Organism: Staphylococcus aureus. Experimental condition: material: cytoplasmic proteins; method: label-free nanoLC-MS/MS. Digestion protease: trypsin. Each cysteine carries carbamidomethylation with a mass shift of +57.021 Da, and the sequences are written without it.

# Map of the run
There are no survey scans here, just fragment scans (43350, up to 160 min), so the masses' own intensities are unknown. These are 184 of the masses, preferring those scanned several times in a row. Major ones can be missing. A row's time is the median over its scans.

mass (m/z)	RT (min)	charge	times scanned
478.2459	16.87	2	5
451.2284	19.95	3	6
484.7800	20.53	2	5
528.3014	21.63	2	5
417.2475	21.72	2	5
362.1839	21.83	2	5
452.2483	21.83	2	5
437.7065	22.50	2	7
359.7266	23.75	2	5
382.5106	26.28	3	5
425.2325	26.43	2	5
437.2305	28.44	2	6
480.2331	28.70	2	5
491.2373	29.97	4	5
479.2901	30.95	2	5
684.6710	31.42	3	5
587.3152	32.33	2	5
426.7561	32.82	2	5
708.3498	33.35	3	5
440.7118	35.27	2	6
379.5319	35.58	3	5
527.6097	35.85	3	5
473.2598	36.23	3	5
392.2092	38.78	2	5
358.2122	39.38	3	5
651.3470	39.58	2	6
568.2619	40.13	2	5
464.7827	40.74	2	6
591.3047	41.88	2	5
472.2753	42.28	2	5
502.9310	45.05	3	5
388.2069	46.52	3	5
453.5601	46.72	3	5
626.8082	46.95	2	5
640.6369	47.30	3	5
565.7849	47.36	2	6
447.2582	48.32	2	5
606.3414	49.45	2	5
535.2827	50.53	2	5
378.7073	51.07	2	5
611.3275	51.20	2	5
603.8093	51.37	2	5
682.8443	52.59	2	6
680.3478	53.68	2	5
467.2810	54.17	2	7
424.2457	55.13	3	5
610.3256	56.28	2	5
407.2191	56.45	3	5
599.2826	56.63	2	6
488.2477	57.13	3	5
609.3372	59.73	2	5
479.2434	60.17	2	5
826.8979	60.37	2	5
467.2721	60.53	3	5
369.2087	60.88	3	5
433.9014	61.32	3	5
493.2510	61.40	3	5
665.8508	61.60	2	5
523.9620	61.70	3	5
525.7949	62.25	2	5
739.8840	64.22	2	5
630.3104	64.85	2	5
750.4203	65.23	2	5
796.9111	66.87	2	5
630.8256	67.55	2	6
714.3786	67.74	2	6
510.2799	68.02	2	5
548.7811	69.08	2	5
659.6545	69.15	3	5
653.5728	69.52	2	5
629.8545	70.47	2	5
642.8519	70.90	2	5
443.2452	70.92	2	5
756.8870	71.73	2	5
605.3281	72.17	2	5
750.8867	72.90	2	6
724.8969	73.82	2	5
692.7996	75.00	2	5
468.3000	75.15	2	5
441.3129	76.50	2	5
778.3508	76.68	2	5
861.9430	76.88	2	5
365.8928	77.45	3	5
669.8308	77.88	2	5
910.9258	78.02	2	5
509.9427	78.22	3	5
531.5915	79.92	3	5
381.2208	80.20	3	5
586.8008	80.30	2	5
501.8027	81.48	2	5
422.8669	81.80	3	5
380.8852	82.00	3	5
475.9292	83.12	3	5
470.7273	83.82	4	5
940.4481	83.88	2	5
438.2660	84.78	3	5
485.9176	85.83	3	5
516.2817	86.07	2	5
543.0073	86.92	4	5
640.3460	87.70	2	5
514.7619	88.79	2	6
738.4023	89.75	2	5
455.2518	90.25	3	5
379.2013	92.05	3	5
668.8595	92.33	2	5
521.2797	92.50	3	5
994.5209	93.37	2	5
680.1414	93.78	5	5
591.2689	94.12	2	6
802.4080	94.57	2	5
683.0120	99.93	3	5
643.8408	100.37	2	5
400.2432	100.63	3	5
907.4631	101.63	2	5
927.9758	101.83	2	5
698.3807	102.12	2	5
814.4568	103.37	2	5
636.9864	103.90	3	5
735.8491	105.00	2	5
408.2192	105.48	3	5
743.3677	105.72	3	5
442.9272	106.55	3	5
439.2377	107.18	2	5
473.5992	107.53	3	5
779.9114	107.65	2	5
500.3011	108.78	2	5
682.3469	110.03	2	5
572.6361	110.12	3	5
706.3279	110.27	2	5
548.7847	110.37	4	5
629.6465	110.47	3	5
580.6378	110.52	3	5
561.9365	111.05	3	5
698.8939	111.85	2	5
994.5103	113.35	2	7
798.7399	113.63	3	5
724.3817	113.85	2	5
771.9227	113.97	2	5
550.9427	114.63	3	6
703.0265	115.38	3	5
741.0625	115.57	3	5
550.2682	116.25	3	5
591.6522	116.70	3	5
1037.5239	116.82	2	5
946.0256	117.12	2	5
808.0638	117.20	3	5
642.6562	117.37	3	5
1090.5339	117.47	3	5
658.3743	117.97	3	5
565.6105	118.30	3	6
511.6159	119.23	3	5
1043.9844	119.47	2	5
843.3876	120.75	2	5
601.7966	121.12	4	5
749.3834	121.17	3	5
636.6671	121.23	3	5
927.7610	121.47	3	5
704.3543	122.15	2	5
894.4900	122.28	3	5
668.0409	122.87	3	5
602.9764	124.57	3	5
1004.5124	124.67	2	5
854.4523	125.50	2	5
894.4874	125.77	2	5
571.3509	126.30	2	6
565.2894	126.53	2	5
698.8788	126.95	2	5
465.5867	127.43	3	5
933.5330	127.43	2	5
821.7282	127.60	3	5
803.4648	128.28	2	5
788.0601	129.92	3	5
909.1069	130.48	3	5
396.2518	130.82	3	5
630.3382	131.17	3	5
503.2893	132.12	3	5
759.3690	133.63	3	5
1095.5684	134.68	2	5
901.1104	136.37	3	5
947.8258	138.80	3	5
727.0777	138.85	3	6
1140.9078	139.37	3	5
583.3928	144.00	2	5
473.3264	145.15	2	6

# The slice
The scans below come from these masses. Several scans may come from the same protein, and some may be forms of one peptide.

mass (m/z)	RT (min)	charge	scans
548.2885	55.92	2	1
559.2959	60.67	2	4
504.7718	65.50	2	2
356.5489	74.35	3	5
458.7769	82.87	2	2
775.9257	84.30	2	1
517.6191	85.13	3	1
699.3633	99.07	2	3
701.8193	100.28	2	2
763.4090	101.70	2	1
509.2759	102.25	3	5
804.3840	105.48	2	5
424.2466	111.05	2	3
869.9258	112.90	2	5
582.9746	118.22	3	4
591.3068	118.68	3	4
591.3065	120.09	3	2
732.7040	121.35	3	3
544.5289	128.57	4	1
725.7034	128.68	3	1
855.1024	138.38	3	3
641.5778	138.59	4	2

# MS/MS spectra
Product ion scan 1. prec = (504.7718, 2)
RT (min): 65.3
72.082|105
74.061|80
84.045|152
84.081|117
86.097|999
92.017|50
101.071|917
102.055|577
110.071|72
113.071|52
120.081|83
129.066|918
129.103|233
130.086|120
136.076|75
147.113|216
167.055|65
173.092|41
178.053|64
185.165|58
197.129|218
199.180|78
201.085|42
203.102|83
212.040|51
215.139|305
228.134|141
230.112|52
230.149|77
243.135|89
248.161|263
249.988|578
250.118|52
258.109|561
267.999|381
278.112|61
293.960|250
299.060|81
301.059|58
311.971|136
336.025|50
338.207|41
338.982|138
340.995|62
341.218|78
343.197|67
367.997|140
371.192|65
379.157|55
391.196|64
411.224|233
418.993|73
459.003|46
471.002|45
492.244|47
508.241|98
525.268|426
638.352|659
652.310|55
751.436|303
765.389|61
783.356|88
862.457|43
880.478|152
Assigned peaks: 74.061: immonium T, 84.045: immonium E-H2O, 84.081: immonium K-NH3, 86.097: immonium L/I, 101.071: a2, 102.055: immonium E, 129.066: b2, 129.103: y1-H2O, 130.086: y1-NH3, 136.076: immonium Y, 147.113: y1, 173.092: AE-CO internal, 201.085: AE internal, 215.139: EI-CO internal, 228.134: IN internal, 230.112: a3, 230.149: y2-H2O, 243.135: EI internal, 248.161: y2, 250.118: NY-CO internal, 258.109: b3, 278.112: NY internal, 341.218: IIN internal, 343.197: a4, 371.192: b4, 391.196: INY internal, 411.224: y3, 492.244: INYT internal, 508.241: y4-NH3, 525.268: y4, 638.352: y5, 751.436: y6, 880.478: y7
Best candidate: GAEIINYTK (0.99)
From: Aerobic glycerol-3-phosphate dehydrogenase (glpD, Q99UH2)

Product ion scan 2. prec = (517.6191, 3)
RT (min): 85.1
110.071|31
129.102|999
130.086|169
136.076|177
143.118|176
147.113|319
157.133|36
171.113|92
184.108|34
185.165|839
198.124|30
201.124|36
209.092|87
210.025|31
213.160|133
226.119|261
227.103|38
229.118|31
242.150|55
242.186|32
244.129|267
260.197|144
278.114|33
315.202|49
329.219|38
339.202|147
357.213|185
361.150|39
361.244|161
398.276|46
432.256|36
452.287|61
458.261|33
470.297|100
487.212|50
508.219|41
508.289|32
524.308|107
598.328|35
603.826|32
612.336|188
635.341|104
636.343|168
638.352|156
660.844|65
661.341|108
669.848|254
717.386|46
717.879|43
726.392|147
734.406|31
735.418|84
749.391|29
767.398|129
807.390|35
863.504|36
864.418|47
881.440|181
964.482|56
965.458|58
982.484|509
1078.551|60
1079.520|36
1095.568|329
Assigned peaks: 129.102: y1-H2O, 130.086: y1-NH3, 136.076: immonium Y, 147.113: y1, 185.165: a2, 201.124: ID-CO internal, 213.160: b2, 229.118: ID internal, 242.186: y2-H2O, 244.129: DK internal, 260.197: y2, 278.114: NY internal, 357.213: IDK internal, 361.244: y3, 458.261: DKLT internal, 470.297: IDKL internal, 524.308: y4, 603.826: y10-NH3^2+, 612.336: y10^2+, 638.352: y5, 660.844: y11-H2O^2+, 661.341: y11-NH3^2+, 669.848: y11^2+, 717.386: y12-H2O^2+, 717.879: y12-NH3^2+, 726.392: y12^2+, 767.398: y6, 864.418: y7-NH3, 881.440: y7, 964.482: y8-H2O, 965.458: y8-NH3, 982.484: y8, 1078.551: y9-NH3, 1095.568: y9
Best candidate: VIDKLTNENYTIK (0.99)
From: Aerobic glycerol-3-phosphate dehydrogenase (glpD, Q99UH2)

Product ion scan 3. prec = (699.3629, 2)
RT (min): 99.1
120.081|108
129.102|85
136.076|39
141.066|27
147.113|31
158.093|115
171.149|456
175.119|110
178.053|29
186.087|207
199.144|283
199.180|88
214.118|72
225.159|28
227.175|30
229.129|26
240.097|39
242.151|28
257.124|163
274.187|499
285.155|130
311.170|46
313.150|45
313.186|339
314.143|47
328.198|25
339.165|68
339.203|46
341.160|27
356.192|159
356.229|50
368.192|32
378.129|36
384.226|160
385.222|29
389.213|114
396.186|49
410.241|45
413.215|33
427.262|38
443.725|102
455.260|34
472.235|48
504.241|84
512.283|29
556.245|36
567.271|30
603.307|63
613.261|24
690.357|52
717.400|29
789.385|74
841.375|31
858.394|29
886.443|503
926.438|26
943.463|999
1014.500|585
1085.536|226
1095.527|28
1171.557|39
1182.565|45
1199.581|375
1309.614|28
Assigned peaks: 158.093: y1-NH3, 171.149: a2, 175.119: y1, 186.087: NA internal, 199.144: b2, 214.118: VN internal, 257.124: NAA internal, 274.187: y2, 285.155: VNA internal, 313.186: b3, 341.160: GPW internal, 356.192: VNAA internal, 356.229: a4, 384.226: b4, 389.213: y3, 443.725: y7^2+, 455.260: b5, 472.235: y8^2+, 504.241: y4, 512.283: b6, 603.307: y5, 613.261: PWVDD internal, 690.357: parent-H2O^2+, 789.385: y6, 886.443: y7, 926.438: y8-NH3, 943.463: y8, 1014.500: y9, 1085.536: y10, 1199.581: y11
Best candidate: VVNAAGPWVDDVR (0.99)
From: Aerobic glycerol-3-phosphate dehydrogenase (glpD, Q99UH2)

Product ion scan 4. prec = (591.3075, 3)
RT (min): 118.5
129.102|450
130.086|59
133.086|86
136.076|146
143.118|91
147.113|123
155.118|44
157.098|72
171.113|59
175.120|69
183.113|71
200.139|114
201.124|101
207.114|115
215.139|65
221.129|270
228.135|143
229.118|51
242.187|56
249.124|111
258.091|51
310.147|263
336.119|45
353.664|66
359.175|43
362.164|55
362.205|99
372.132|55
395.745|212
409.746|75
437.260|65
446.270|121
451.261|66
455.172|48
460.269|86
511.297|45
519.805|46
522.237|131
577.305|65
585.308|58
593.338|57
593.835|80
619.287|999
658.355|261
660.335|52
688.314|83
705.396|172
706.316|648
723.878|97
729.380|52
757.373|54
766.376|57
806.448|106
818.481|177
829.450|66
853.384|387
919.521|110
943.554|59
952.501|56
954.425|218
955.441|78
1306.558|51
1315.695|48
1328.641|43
Assigned peaks: 129.102: y1-H2O, 130.086: y1-NH3, 136.076: immonium Y, 143.118: GL-CO internal, 147.113: y1, 171.113: GL internal, 215.139: LT internal, 221.129: TF-CO internal, 242.187: b2, 249.124: TF internal, 258.091: PC internal, 310.147: y5^2+, 336.119: DYG internal, 353.664: y6^2+, 362.205: y3, 372.132: PCN internal, 409.746: b7^2+, 451.261: b8-H2O^2+, 460.269: b8^2+, 522.237: y4, 577.305: b10^2+, 585.308: parent-H2O^3+, 619.287: y5, 688.314: y6-H2O, 705.396: b6, 706.316: y6, 818.481: b7, 853.384: y7, 919.521: b8, 954.425: y8
Best candidate: LKKDYGLTFSPCNTK (0.99)
From: Aerobic glycerol-3-phosphate dehydrogenase (glpD, Q99UH2)

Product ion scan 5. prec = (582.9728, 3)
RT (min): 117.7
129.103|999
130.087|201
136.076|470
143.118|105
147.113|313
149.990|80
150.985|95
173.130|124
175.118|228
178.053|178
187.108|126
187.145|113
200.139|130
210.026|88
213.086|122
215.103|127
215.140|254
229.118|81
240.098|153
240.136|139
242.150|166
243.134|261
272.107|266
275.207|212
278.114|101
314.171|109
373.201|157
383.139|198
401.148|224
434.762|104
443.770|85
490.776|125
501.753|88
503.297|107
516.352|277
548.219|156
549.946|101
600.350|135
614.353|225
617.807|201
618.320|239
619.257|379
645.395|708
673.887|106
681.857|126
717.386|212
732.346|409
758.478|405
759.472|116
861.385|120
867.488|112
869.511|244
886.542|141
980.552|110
Assigned peaks: 175.118: y1, 187.108: a2, 215.103: b2, 314.171: b3, 373.201: y6^2+, 617.807: y11^2+, 681.857: y12^2+, 717.386: b7
Best candidate: VDVAKGFGIDEDVARR (0.80); else other (0.20)
From: Aerobic glycerol-3-phosphate dehydrogenase (glpD, Q99UH2), if the peptide is right

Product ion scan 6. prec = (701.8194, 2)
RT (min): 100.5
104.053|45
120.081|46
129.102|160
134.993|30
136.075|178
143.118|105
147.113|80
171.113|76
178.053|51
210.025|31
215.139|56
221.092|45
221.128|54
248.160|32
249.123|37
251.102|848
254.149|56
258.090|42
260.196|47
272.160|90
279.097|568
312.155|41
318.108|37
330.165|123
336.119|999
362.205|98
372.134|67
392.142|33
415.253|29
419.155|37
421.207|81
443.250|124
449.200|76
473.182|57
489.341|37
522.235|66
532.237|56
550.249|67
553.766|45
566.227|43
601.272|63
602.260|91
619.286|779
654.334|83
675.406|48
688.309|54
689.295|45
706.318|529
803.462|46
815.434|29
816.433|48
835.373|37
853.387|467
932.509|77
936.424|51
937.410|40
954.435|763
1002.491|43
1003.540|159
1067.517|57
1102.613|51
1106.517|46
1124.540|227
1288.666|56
Compared with scan 4, this peptide measures about 369.28 Da lighter. Shared peaks include scan 4's y1, y3, y4, y5, y6, y7 and y8. Moved by the same mass: that scan's b6 to 336.119 (b3 here), b7 to 449.200 (b4 here), b8 to 550.249 (b5 here).
Assigned peaks: 120.081: immonium F, 129.102: y1-H2O, 136.075: immonium Y, 143.118: GL-CO internal, 147.113: y1, 171.113: GL internal, 215.139: LT internal, 221.092: YG internal, 221.128: TF-CO internal, 248.160: y2, 249.123: TF internal, 251.102: a2, 254.149: GLT-H2O internal, 258.090: PC internal, 272.160: GLT internal, 279.097: b2, 318.108: b3-H2O, 336.119: b3, 362.205: y3, 372.134: PCN internal, 421.207: a4, 449.200: b4, 473.182: PCNT internal, 522.235: y4, 532.237: b5-H2O, 550.249: b5, 553.766: y10-H2O^2+, 601.272: y5-H2O, 602.260: y5-NH3, 619.286: y5, 688.309: y6-H2O, 689.295: y6-NH3, 706.318: y6, 835.373: y7-H2O, 853.387: y7, 936.424: y8-H2O, 937.410: y8-NH3, 954.435: y8, 1067.517: y9, 1124.540: y10
Best candidate: DYGLTFSPCNTK (0.99)
From: Aerobic glycerol-3-phosphate dehydrogenase (glpD, Q99UH2)

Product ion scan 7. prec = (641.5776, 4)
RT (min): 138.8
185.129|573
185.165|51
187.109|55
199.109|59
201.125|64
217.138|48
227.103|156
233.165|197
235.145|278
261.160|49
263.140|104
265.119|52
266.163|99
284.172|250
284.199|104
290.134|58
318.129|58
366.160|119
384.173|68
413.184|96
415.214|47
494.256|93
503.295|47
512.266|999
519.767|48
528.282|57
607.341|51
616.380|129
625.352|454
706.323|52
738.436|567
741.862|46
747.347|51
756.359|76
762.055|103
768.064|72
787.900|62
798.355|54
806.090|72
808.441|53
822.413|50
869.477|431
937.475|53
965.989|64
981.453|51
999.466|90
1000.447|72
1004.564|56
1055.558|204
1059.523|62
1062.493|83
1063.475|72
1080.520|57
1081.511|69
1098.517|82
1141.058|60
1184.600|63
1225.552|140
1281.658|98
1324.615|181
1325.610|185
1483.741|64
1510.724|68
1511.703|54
Assigned peaks: 185.129: b2, 199.109: TP internal, 201.125: VT internal, 227.103: PE internal, 235.145: VY-CO internal, 263.140: VY internal, 266.163: y2-H2O, 284.172: y2, 284.199: b3, 290.134: WM-CO internal, 318.129: WM internal, 366.160: PMH internal, 413.184: PEW internal, 415.214: y3, 494.256: y4-H2O, 512.266: y4, 519.767: y8-NH3^2+, 528.282: y8^2+, 625.352: y5, 738.436: y6, 869.477: y7, 937.475: y16^2+, 1055.558: y8, 1184.600: y9, 1281.658: y10, 1483.741: y12
Best candidate: AIVYENGPHVTTPEWMLLPMHK (0.99)
From: Aerobic glycerol-3-phosphate dehydrogenase (glpD, Q99UH2)

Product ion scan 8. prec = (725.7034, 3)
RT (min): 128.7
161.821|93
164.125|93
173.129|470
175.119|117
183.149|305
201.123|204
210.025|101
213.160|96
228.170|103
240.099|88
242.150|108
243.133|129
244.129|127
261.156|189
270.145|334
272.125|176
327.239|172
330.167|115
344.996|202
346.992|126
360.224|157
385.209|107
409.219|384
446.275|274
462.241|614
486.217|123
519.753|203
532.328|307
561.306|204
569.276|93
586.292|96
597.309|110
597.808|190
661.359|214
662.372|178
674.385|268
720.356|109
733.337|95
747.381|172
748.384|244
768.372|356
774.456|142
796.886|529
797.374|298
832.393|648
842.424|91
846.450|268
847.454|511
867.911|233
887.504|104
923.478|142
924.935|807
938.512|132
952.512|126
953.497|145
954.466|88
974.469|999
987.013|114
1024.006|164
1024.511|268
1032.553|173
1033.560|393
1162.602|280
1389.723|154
Assigned peaks: 164.125: b3^2+, 175.119: y1, 228.170: b2, 327.239: b3, 409.219: y3, 462.241: y8^2+, 519.753: y9^2+, 768.372: y13^2+, 796.886: y14^2+, 832.393: y15^2+, 867.911: y16^2+, 923.478: y8, 924.935: y17^2+, 974.469: y18^2+, 1024.006: y19^2+, 1024.511: y19^2+ 13C
Best candidate: KVVNAAGPWVDDVRSGDYAR (0.99)
From: Aerobic glycerol-3-phosphate dehydrogenase (glpD, Q99UH2)

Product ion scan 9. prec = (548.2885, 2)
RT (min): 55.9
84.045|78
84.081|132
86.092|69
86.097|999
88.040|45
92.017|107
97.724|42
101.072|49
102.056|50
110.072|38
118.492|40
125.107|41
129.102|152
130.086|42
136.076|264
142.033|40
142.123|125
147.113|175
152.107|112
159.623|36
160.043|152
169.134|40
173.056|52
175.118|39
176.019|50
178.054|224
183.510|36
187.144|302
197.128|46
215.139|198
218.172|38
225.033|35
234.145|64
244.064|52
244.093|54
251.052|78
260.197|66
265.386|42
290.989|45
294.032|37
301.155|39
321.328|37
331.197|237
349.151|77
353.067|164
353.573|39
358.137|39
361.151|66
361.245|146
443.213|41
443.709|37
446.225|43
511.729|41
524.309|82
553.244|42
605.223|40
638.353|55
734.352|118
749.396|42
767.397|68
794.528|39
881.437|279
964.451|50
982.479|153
Compared with scan 2, the neutral mass is about 455.27 Da lighter. The peaks in common include scan 2's y1, y2, y3, y4, y5, y6, y7 and y8.
Assigned peaks: 84.045: immonium E-H2O, 84.081: immonium K-NH3, 86.097: immonium L/I, 102.056: immonium E, 129.102: y1-H2O, 130.086: y1-NH3, 136.076: immonium Y, 147.113: y1, 187.144: a2, 197.128: b2-H2O, 215.139: b2, 244.093: NE internal, 260.197: y2, 358.137: NEN internal, 361.245: y3, 524.309: y4, 638.353: y5, 767.397: y6, 881.437: y7, 982.479: y8
Best candidate: LTNENYTIK (0.99)
From: Aerobic glycerol-3-phosphate dehydrogenase (glpD, Q99UH2)

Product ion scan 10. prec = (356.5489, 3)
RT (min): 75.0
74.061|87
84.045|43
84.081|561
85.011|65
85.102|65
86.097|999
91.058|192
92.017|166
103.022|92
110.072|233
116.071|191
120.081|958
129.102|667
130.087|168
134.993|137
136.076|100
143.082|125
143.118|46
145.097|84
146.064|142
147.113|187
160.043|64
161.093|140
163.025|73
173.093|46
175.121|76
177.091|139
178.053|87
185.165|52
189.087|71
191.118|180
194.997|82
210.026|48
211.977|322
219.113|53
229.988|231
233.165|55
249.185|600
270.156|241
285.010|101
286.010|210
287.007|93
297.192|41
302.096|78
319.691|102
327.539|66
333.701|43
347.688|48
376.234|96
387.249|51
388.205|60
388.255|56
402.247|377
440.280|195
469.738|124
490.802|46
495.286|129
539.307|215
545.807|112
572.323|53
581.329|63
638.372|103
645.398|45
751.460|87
Assigned peaks: 74.061: immonium T, 84.081: immonium K-NH3, 86.097: immonium L/I, 110.072: immonium H, 161.093: a2, 175.121: y1, 189.087: b2, 270.156: y5^2+, 319.691: y6^2+, 327.539: y9^3+, 333.701: b6^2+, 376.234: y7^2+, 402.247: y4, 440.280: y8^2+, 490.802: y9^2+, 539.307: y5, 638.372: y6, 751.460: y7
Best candidate: STKLVHGGLR (0.99)
From: Aerobic glycerol-3-phosphate dehydrogenase (glpD, Q99UH2)

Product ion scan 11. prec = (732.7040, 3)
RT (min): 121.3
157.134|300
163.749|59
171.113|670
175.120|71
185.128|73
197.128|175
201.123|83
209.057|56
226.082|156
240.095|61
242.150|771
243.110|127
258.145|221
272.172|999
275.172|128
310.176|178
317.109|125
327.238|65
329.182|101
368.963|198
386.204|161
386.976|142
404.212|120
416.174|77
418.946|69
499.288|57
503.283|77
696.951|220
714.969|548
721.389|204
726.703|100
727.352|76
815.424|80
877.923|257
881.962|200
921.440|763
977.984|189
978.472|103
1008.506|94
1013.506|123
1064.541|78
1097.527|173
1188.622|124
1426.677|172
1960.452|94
Assigned peaks: 157.134: LA-CO internal, 171.113: b2, 185.128: LA internal, 201.123: IS internal, 242.150: b3, 258.145: y2-NH3, 275.172: y2, 317.109: SGGD internal, 329.182: AISG internal, 386.204: y3-H2O, 404.212: y3, 499.288: b6, 503.283: y4, 721.389: y6, 726.703: parent-H2O^3+, 877.923: y17^2+, 921.440: y18^2+, 977.984: y19^2+, 1013.506: y20^2+, 1097.527: y9
Best candidate: GLAISGGDVGGSKNFDAFVEQK (0.99)
From: Aerobic glycerol-3-phosphate dehydrogenase (glpD, Q99UH2)

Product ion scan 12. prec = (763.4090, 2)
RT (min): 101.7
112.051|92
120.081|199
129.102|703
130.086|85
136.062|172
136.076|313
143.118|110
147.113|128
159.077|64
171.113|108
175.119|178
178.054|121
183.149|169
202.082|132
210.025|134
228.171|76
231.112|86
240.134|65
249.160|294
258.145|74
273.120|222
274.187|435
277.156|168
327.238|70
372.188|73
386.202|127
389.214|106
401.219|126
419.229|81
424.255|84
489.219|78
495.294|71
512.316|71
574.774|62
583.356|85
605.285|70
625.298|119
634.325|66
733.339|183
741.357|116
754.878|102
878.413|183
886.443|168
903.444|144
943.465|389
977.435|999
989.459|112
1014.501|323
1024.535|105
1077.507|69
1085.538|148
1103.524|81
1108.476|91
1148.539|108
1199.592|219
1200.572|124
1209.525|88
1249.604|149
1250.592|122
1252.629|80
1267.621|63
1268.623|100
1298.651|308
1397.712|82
Relative to scan 3, this peptide measures about 128.09 Da heavier. The peaks in common include scan 3's y1, y2, y3, y7, y8, y9, y10 and y11. Shifted by that mass: scan 3's b2 to 327.238 (b3 here), b4 to 512.316 (b5 here), b5 to 583.356 (b6 here).
Assigned peaks: 175.119: y1, 228.171: b2, 274.187: y2, 327.238: b3, 372.188: y3-NH3, 389.214: y3, 424.255: b4-NH3, 495.294: b5-NH3, 512.316: b5, 583.356: b6, 886.443: y7, 943.465: y8, 1014.501: y9, 1085.538: y10, 1199.592: y11, 1252.629: b12, 1298.651: y12, 1397.712: y13
Best candidate: KVVNAAGPWVDDVR (0.99)
From: Aerobic glycerol-3-phosphate dehydrogenase (glpD, Q99UH2)
Probable second peptide in the scan: YLTAAQHGFFNEK [z=2] - 147.113: y1, 277.156: b2, 741.357: y6, 878.413: y7, 1077.507: y9, 1249.604: y11, 1250.592: b11

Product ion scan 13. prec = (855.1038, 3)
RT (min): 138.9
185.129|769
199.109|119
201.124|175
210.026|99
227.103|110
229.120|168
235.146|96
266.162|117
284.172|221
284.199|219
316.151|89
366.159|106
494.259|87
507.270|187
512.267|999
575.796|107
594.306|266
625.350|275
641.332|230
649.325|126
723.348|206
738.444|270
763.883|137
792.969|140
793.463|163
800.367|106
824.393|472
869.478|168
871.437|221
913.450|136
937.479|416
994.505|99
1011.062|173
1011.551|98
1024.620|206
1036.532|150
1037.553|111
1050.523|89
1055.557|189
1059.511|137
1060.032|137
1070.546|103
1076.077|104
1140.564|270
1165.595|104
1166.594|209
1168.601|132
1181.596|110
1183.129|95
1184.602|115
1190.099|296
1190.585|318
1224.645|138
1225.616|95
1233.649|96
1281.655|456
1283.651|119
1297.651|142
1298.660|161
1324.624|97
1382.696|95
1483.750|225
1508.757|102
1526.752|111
The same neutral mass as scan 7, at another charge and at about the same time. The peaks in common include that scan's y5, y6, y7, y8, y9, y10, y12 and y16^2+.
Assigned peaks: 185.129: b2, 199.109: TP internal, 201.124: VT internal, 227.103: PE internal, 266.162: y2-H2O, 284.172: y2, 284.199: b3, 366.159: PMH internal, 494.259: y4-H2O, 512.267: y4, 625.350: y5, 641.332: y10^2+, 738.444: y6, 869.478: y7, 937.479: y16^2+, 994.505: y17^2+, 1050.523: y18-NH3^2+, 1055.557: y8, 1140.564: b20^2+, 1166.594: y9-H2O, 1181.596: b11, 1184.602: y9, 1190.099: y20^2+, 1281.655: y10, 1382.696: y11, 1483.750: y12, 1508.757: b14
Best candidate: AIVYENGPHVTTPEWMLLPMHK (0.99)
From: Aerobic glycerol-3-phosphate dehydrogenase (glpD, Q99UH2)

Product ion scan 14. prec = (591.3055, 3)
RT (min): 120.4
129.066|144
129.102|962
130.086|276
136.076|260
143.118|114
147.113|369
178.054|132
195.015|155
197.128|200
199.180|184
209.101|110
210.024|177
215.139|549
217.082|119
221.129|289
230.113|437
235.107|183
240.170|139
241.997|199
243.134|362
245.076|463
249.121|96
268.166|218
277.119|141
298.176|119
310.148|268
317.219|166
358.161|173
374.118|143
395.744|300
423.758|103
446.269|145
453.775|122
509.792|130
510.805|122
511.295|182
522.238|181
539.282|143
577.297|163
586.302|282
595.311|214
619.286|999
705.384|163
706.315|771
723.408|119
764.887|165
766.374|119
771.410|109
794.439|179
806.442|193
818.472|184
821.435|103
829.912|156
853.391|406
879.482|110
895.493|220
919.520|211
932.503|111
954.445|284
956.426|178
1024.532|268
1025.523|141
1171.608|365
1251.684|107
The same precursor as scan 4, but 2 min later. Shared peaks include that scan's b8, y1, y4, y5, y5^2+, y6, y7 and y8.
Assigned peaks: 129.102: y1-H2O, 130.086: y1-NH3, 136.076: immonium Y, 147.113: y1, 310.148: y5^2+, 522.238: y4, 619.286: y5, 705.384: b6, 706.315: y6, 818.472: b7, 829.912: y14^2+, 853.391: y7, 919.520: b8, 954.445: y8
Best candidate: LKKDYGLTFSPCNTK (0.99)
From: Aerobic glycerol-3-phosphate dehydrogenase (glpD, Q99UH2)
Probable second peptide in the scan: IEDELFETAKYDGIK [z=3] - 243.134: b2, 317.219: y3, 358.161: b3, 595.311: y5, 794.439: y7, 895.493: y8, 1024.532: y9

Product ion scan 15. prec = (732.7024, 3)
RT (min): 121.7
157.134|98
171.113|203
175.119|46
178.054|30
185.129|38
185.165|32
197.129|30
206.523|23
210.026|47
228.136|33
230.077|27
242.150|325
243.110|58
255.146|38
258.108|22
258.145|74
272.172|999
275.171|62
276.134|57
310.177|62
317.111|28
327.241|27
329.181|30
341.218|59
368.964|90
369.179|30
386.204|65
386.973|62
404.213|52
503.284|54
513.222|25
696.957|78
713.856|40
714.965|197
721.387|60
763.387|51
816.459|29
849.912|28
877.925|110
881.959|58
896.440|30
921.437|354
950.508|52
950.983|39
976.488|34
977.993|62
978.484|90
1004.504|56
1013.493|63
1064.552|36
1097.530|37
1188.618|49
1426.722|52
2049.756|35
Same precursor as scan 11 and at about the same time. Shared peaks include that scan's y3, y4, y6, y9, y17^2+, y18^2+, y19^2+ and y20^2+.
Assigned peaks: 171.113: b2, 230.077: GGD internal, 242.150: b3, 258.145: y2-NH3, 275.171: y2, 317.111: SGGD internal, 329.181: AISG internal, 386.204: y3-H2O, 404.213: y3, 503.284: y4, 713.856: y13^2+, 721.387: y6, 763.387: y14^2+, 877.925: y17^2+, 921.437: y18^2+, 977.993: y19^2+, 1004.504: y20-H2O^2+, 1013.493: y20^2+, 1097.530: y9
Best candidate: GLAISGGDVGGSKNFDAFVEQK (0.99)
From: Aerobic glycerol-3-phosphate dehydrogenase (glpD, Q99UH2)

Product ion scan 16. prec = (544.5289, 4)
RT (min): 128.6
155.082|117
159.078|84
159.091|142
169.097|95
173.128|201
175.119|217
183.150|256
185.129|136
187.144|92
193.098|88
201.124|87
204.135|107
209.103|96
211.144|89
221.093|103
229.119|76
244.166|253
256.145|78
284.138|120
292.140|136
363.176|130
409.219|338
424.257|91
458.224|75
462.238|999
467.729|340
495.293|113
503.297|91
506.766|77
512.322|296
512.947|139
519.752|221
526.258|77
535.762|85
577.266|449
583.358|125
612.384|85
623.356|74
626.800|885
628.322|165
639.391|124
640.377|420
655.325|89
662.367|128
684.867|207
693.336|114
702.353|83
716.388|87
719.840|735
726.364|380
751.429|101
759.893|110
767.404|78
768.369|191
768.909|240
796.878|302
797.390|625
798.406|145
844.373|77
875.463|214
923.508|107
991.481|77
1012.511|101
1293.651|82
Same neutral mass as scan 8, in a different charge state and at about the same time. Recurring here: scan 8's y1, y3, y8^2+, y9^2+, y13^2+ and y14^2+.
Assigned peaks: 155.082: GP internal, 159.091: immonium W, 175.119: y1, 211.144: b2-NH3, 256.145: PW-CO internal, 284.138: PW internal, 409.219: y3, 424.257: b4-NH3, 462.238: y8^2+, 495.293: b5-NH3, 512.322: b5, 519.752: y9^2+, 577.266: y10^2+, 583.358: b6, 612.384: a7, 623.356: b7-NH3, 626.800: y11^2+, 640.377: b7, 719.840: y12^2+, 768.369: y13^2+, 796.878: y14^2+, 923.508: b9
Best candidate: KVVNAAGPWVDDVRSGDYAR (0.99)
From: Aerobic glycerol-3-phosphate dehydrogenase (glpD, Q99UH2)

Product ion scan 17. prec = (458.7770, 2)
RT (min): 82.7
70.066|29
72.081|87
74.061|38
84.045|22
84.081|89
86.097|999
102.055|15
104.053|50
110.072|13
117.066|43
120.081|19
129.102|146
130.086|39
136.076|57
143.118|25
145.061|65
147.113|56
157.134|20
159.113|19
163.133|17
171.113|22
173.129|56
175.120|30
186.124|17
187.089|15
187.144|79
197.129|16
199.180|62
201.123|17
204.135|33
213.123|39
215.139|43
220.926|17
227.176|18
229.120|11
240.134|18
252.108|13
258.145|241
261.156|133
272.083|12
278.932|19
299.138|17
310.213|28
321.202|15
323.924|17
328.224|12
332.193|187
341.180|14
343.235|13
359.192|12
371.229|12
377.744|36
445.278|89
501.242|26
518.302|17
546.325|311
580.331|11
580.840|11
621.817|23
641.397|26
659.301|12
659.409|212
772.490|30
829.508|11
Assigned peaks: 74.061: immonium T, 84.081: immonium K-NH3, 86.097: immonium L/I, 117.066: a2, 129.102: y1-H2O, 130.086: y1-NH3, 143.118: GL-CO internal, 145.061: b2, 147.113: y1, 171.113: GL internal, 186.124: y2-H2O, 187.144: LT-CO internal, 197.129: LT-H2O internal, 199.180: LL-CO internal, 204.135: y2, 215.139: LT internal, 227.176: LL internal, 240.134: b3-H2O, 258.145: b3, 261.156: y3, 310.213: LLT-H2O internal, 321.202: y7-H2O^2+, 328.224: LLT internal, 332.193: y4, 343.235: a4, 371.229: b4, 377.744: y8-H2O^2+, 445.278: y5, 546.325: y6, 641.397: y7-H2O, 659.409: y7, 772.490: y8, 829.508: y9
Best candidate: SGLLTIAGGK (0.99)
From: Aerobic glycerol-3-phosphate dehydrogenase (glpD, Q99UH2)

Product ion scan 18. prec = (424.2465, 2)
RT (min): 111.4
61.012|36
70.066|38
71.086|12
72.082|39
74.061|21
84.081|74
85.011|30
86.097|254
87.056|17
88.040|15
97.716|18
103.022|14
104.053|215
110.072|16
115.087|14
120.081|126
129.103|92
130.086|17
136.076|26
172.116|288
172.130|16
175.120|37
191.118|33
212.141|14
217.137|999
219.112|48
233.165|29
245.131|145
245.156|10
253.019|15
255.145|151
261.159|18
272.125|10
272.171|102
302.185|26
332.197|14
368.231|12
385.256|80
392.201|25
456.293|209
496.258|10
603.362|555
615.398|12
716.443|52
Assigned peaks: 70.066: immonium P, 86.097: immonium L/I, 104.053: immonium M, 120.081: immonium F, 175.120: y1, 191.118: FA-CO internal, 217.137: a2, 219.112: FA internal, 233.165: IF-CO internal, 245.131: b2, 255.145: y2-NH3, 261.159: IF internal, 272.171: y2, 302.185: y5^2+, 332.197: IFA internal, 368.231: y3-NH3, 385.256: y3, 392.201: b3, 456.293: y4, 603.362: y5, 716.443: y6
Best candidate: MIFAIPR (0.99)
From: Aerobic glycerol-3-phosphate dehydrogenase (glpD, Q99UH2)

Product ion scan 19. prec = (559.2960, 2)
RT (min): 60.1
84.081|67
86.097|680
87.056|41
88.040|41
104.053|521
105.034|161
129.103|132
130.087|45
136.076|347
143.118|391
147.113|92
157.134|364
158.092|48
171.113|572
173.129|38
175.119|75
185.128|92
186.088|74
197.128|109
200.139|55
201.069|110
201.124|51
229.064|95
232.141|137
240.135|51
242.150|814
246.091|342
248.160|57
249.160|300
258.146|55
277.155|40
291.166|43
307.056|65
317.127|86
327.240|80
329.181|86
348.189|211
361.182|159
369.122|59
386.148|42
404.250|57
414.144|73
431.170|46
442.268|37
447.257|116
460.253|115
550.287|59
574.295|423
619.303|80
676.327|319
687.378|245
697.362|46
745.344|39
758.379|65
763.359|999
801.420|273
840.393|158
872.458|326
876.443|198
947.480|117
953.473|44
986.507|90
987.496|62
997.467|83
Assigned peaks: 84.081: immonium K-NH3, 86.097: immonium L/I, 88.040: immonium D, 129.103: y1-H2O, 130.087: y1-NH3, 143.118: a2, 147.113: y1, 157.134: LA-CO internal, 171.113: b2, 173.129: IS-CO internal, 185.128: LA internal, 201.124: IS internal, 240.135: ISG-H2O internal, 242.150: b3, 258.146: ISG internal, 291.166: y3, 329.181: AISG internal, 348.189: y4, 442.268: b5, 447.257: y5, 550.287: parent-H2O^2+, 619.303: y7, 676.327: y8, 745.344: y9-H2O, 763.359: y9, 876.443: y10, 947.480: y11, 953.473: b12-H2O
Best candidate: GLAISGGDVGGSK (0.99)
From: Aerobic glycerol-3-phosphate dehydrogenase (glpD, Q99UH2)
Probable second peptide in the scan: MNANINVEGR [z=2] - 175.119: y1, 232.141: y2, 246.091: b2, 317.127: b3, 361.182: y3, 431.170: b4, 460.253: y4, 574.295: y5, 687.378: y6, 801.420: y7, 872.458: y8, 986.507: y9

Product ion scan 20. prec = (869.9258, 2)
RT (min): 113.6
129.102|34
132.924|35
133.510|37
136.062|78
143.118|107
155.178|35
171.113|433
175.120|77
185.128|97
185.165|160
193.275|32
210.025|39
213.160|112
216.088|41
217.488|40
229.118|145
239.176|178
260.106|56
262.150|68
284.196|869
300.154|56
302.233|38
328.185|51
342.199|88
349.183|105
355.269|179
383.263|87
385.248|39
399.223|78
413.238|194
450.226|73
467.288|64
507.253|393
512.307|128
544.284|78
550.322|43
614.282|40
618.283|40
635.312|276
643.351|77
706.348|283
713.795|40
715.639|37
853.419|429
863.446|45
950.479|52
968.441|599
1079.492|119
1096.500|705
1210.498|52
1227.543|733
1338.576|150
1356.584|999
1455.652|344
Assigned peaks: 143.118: a2, 171.113: b2, 175.120: y1, 185.128: AL internal, 185.165: LV-CO internal, 213.160: LV internal, 229.118: VE internal, 260.106: MQ internal, 262.150: y2, 284.196: b3, 342.199: LVE internal, 349.183: y3, 355.269: a4, 383.263: b4, 413.238: ALVE internal, 450.226: y4, 507.253: y5, 512.307: b5, 618.283: y6-NH3, 635.312: y6, 643.351: b6, 706.348: y7, 853.419: y8, 968.441: y9, 1096.500: y10, 1227.543: y11, 1338.576: y12-H2O, 1356.584: y12, 1455.652: y13
Best candidate: VALVEMQDFAQGTSSR (0.99)
From: Aerobic glycerol-3-phosphate dehydrogenase (glpD, Q99UH2)

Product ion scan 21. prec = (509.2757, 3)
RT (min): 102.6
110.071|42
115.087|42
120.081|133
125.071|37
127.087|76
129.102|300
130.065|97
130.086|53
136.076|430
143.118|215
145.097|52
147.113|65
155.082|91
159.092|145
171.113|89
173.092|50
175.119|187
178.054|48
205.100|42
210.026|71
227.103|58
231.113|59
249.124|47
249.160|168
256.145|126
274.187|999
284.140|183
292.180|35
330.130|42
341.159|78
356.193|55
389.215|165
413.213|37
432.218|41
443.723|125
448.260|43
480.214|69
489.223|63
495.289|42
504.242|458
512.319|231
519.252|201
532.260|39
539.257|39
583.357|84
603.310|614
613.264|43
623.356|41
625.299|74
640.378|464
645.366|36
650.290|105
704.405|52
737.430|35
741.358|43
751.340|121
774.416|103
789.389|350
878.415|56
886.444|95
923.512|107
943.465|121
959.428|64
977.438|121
The same neutral mass as scan 12, in a different charge state. Recurring here: that scan's b5, b6, y1, y2, y3, y7 and y8.
Assigned peaks: 127.087: GP-CO internal, 155.082: GP internal, 159.092: immonium W, 175.119: y1, 256.145: PW-CO internal, 274.187: y2, 284.140: PW internal, 292.180: b6^2+, 330.130: VDD internal, 341.159: GPW internal, 356.193: VNAA internal, 389.215: y3, 443.723: y7^2+, 495.289: b5-NH3, 504.242: y4, 512.319: b5, 583.357: b6, 603.310: y5, 613.264: PWVDD internal, 623.356: b7-NH3, 640.378: b7, 737.430: b8, 789.389: y6, 886.444: y7, 923.512: b9, 943.465: y8
Best candidate: KVVNAAGPWVDDVR (0.99)
From: Aerobic glycerol-3-phosphate dehydrogenase (glpD, Q99UH2)

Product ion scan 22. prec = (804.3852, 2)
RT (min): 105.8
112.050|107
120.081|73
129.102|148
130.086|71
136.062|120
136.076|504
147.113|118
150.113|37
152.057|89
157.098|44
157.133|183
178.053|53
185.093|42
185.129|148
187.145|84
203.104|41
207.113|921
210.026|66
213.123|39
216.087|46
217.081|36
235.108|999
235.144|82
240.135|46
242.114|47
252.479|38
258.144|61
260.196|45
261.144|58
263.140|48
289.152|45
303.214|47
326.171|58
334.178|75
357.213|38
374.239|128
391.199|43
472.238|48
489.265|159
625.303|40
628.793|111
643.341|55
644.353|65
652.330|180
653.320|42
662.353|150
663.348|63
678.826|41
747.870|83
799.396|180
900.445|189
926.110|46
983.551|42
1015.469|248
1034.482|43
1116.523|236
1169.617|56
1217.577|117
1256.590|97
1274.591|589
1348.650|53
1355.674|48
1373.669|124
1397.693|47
Assigned peaks: 120.081: immonium F, 129.102: y1-H2O, 130.086: y1-NH3, 136.076: immonium Y, 147.113: y1, 157.098: VG internal, 185.093: TT-H2O internal, 203.104: TT internal, 207.113: a2, 217.081: TD internal, 235.108: b2, 235.144: YV-CO internal, 240.135: VGT-H2O internal, 258.144: VGT internal, 260.196: y2, 263.140: YV internal, 334.178: b3, 357.213: y3-NH3, 374.239: y3, 391.199: b4, 472.238: y4-NH3, 489.265: y4, 628.793: y11-H2O^2+, 652.330: y5, 678.826: y12-NH3^2+, 799.396: y6, 900.445: y7, 1015.469: y8, 1116.523: y9, 1217.577: y10, 1256.590: y11-H2O, 1274.591: y11, 1355.674: y12-H2O, 1373.669: y12
Best candidate: AYVGTTDTFYDNIK (0.99)
From: Aerobic glycerol-3-phosphate dehydrogenase (glpD, Q99UH2)

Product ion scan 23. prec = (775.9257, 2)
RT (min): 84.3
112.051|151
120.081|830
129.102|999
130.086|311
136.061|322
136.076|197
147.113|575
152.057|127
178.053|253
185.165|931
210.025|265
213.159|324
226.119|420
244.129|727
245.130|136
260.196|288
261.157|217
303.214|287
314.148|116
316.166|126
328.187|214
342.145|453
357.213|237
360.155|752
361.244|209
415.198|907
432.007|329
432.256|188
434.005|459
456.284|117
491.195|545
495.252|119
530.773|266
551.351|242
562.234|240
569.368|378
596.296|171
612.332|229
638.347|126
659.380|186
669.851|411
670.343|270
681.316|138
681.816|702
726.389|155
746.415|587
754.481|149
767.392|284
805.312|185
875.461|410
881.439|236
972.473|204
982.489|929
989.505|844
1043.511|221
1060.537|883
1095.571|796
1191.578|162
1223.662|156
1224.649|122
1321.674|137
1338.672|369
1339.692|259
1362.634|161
The same neutral mass as scan 2, in a different charge state. Recurring here: scan 2's y5, y6, y7, y8, y9, y10^2+, y11^2+ and y12^2+.
Assigned peaks: 129.102: y1-H2O, 130.086: y1-NH3, 136.076: immonium Y, 147.113: y1, 185.165: a2, 213.159: b2, 260.196: y2, 328.187: b3, 357.213: IDK internal, 361.244: y3, 456.284: b4, 551.351: b5-H2O, 569.368: b5, 612.332: y10^2+, 638.347: y5, 669.851: y11^2+, 726.389: y12^2+, 767.392: y6, 881.439: y7, 982.489: y8, 1095.571: y9, 1223.662: y10, 1321.674: y11-NH3, 1338.672: y11
Best candidate: VIDKLTNENYTIK (0.99)
From: Aerobic glycerol-3-phosphate dehydrogenase (glpD, Q99UH2)

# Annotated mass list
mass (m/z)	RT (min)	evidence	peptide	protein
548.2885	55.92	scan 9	LTNENYTIK	glpD
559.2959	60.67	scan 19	GLAISGGDVGGSK	glpD
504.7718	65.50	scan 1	GAEIINYTK	glpD
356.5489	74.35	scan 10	STKLVHGGLR	glpD
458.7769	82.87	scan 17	SGLLTIAGGK	glpD
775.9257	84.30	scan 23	VIDKLTNENYTIK	glpD
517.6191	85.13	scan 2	VIDKLTNENYTIK	glpD
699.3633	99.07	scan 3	VVNAAGPWVDDVR	glpD
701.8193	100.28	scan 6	DYGLTFSPCNTK	glpD
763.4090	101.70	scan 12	KVVNAAGPWVDDVR	glpD
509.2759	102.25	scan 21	KVVNAAGPWVDDVR	glpD
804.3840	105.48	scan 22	AYVGTTDTFYDNIK	glpD
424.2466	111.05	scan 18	MIFAIPR	glpD
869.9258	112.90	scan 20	VALVEMQDFAQGTSSR	glpD
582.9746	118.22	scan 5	VDVAKGFGIDEDVARR (uncertain)	glpD, if the peptide is right
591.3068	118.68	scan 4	LKKDYGLTFSPCNTK	glpD
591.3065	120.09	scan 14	LKKDYGLTFSPCNTK	glpD
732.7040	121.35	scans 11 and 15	GLAISGGDVGGSKNFDAFVEQK	glpD
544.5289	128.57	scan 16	KVVNAAGPWVDDVRSGDYAR	glpD
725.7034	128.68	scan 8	KVVNAAGPWVDDVRSGDYAR	glpD
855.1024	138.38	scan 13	AIVYENGPHVTTPEWMLLPMHK	glpD
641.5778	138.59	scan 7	AIVYENGPHVTTPEWMLLPMHK	glpD

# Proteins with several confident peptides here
- Scans 1, 2, 3, 4, 6, 7, 8, 9, 10, 11, 12, 13, 14, 15, 16, 17, 18, 19, 20, 21, 22 and 23: 16 peptides of Aerobic glycerol-3-phosphate dehydrogenase (glpD, Q99UH2). These scans cover residues 45-70, 88-109, 185-193, 210-222, 225-244, 280-286, 290-303, 366-375 and 394-430 of its 557 residues. Scan 5 may belong here too.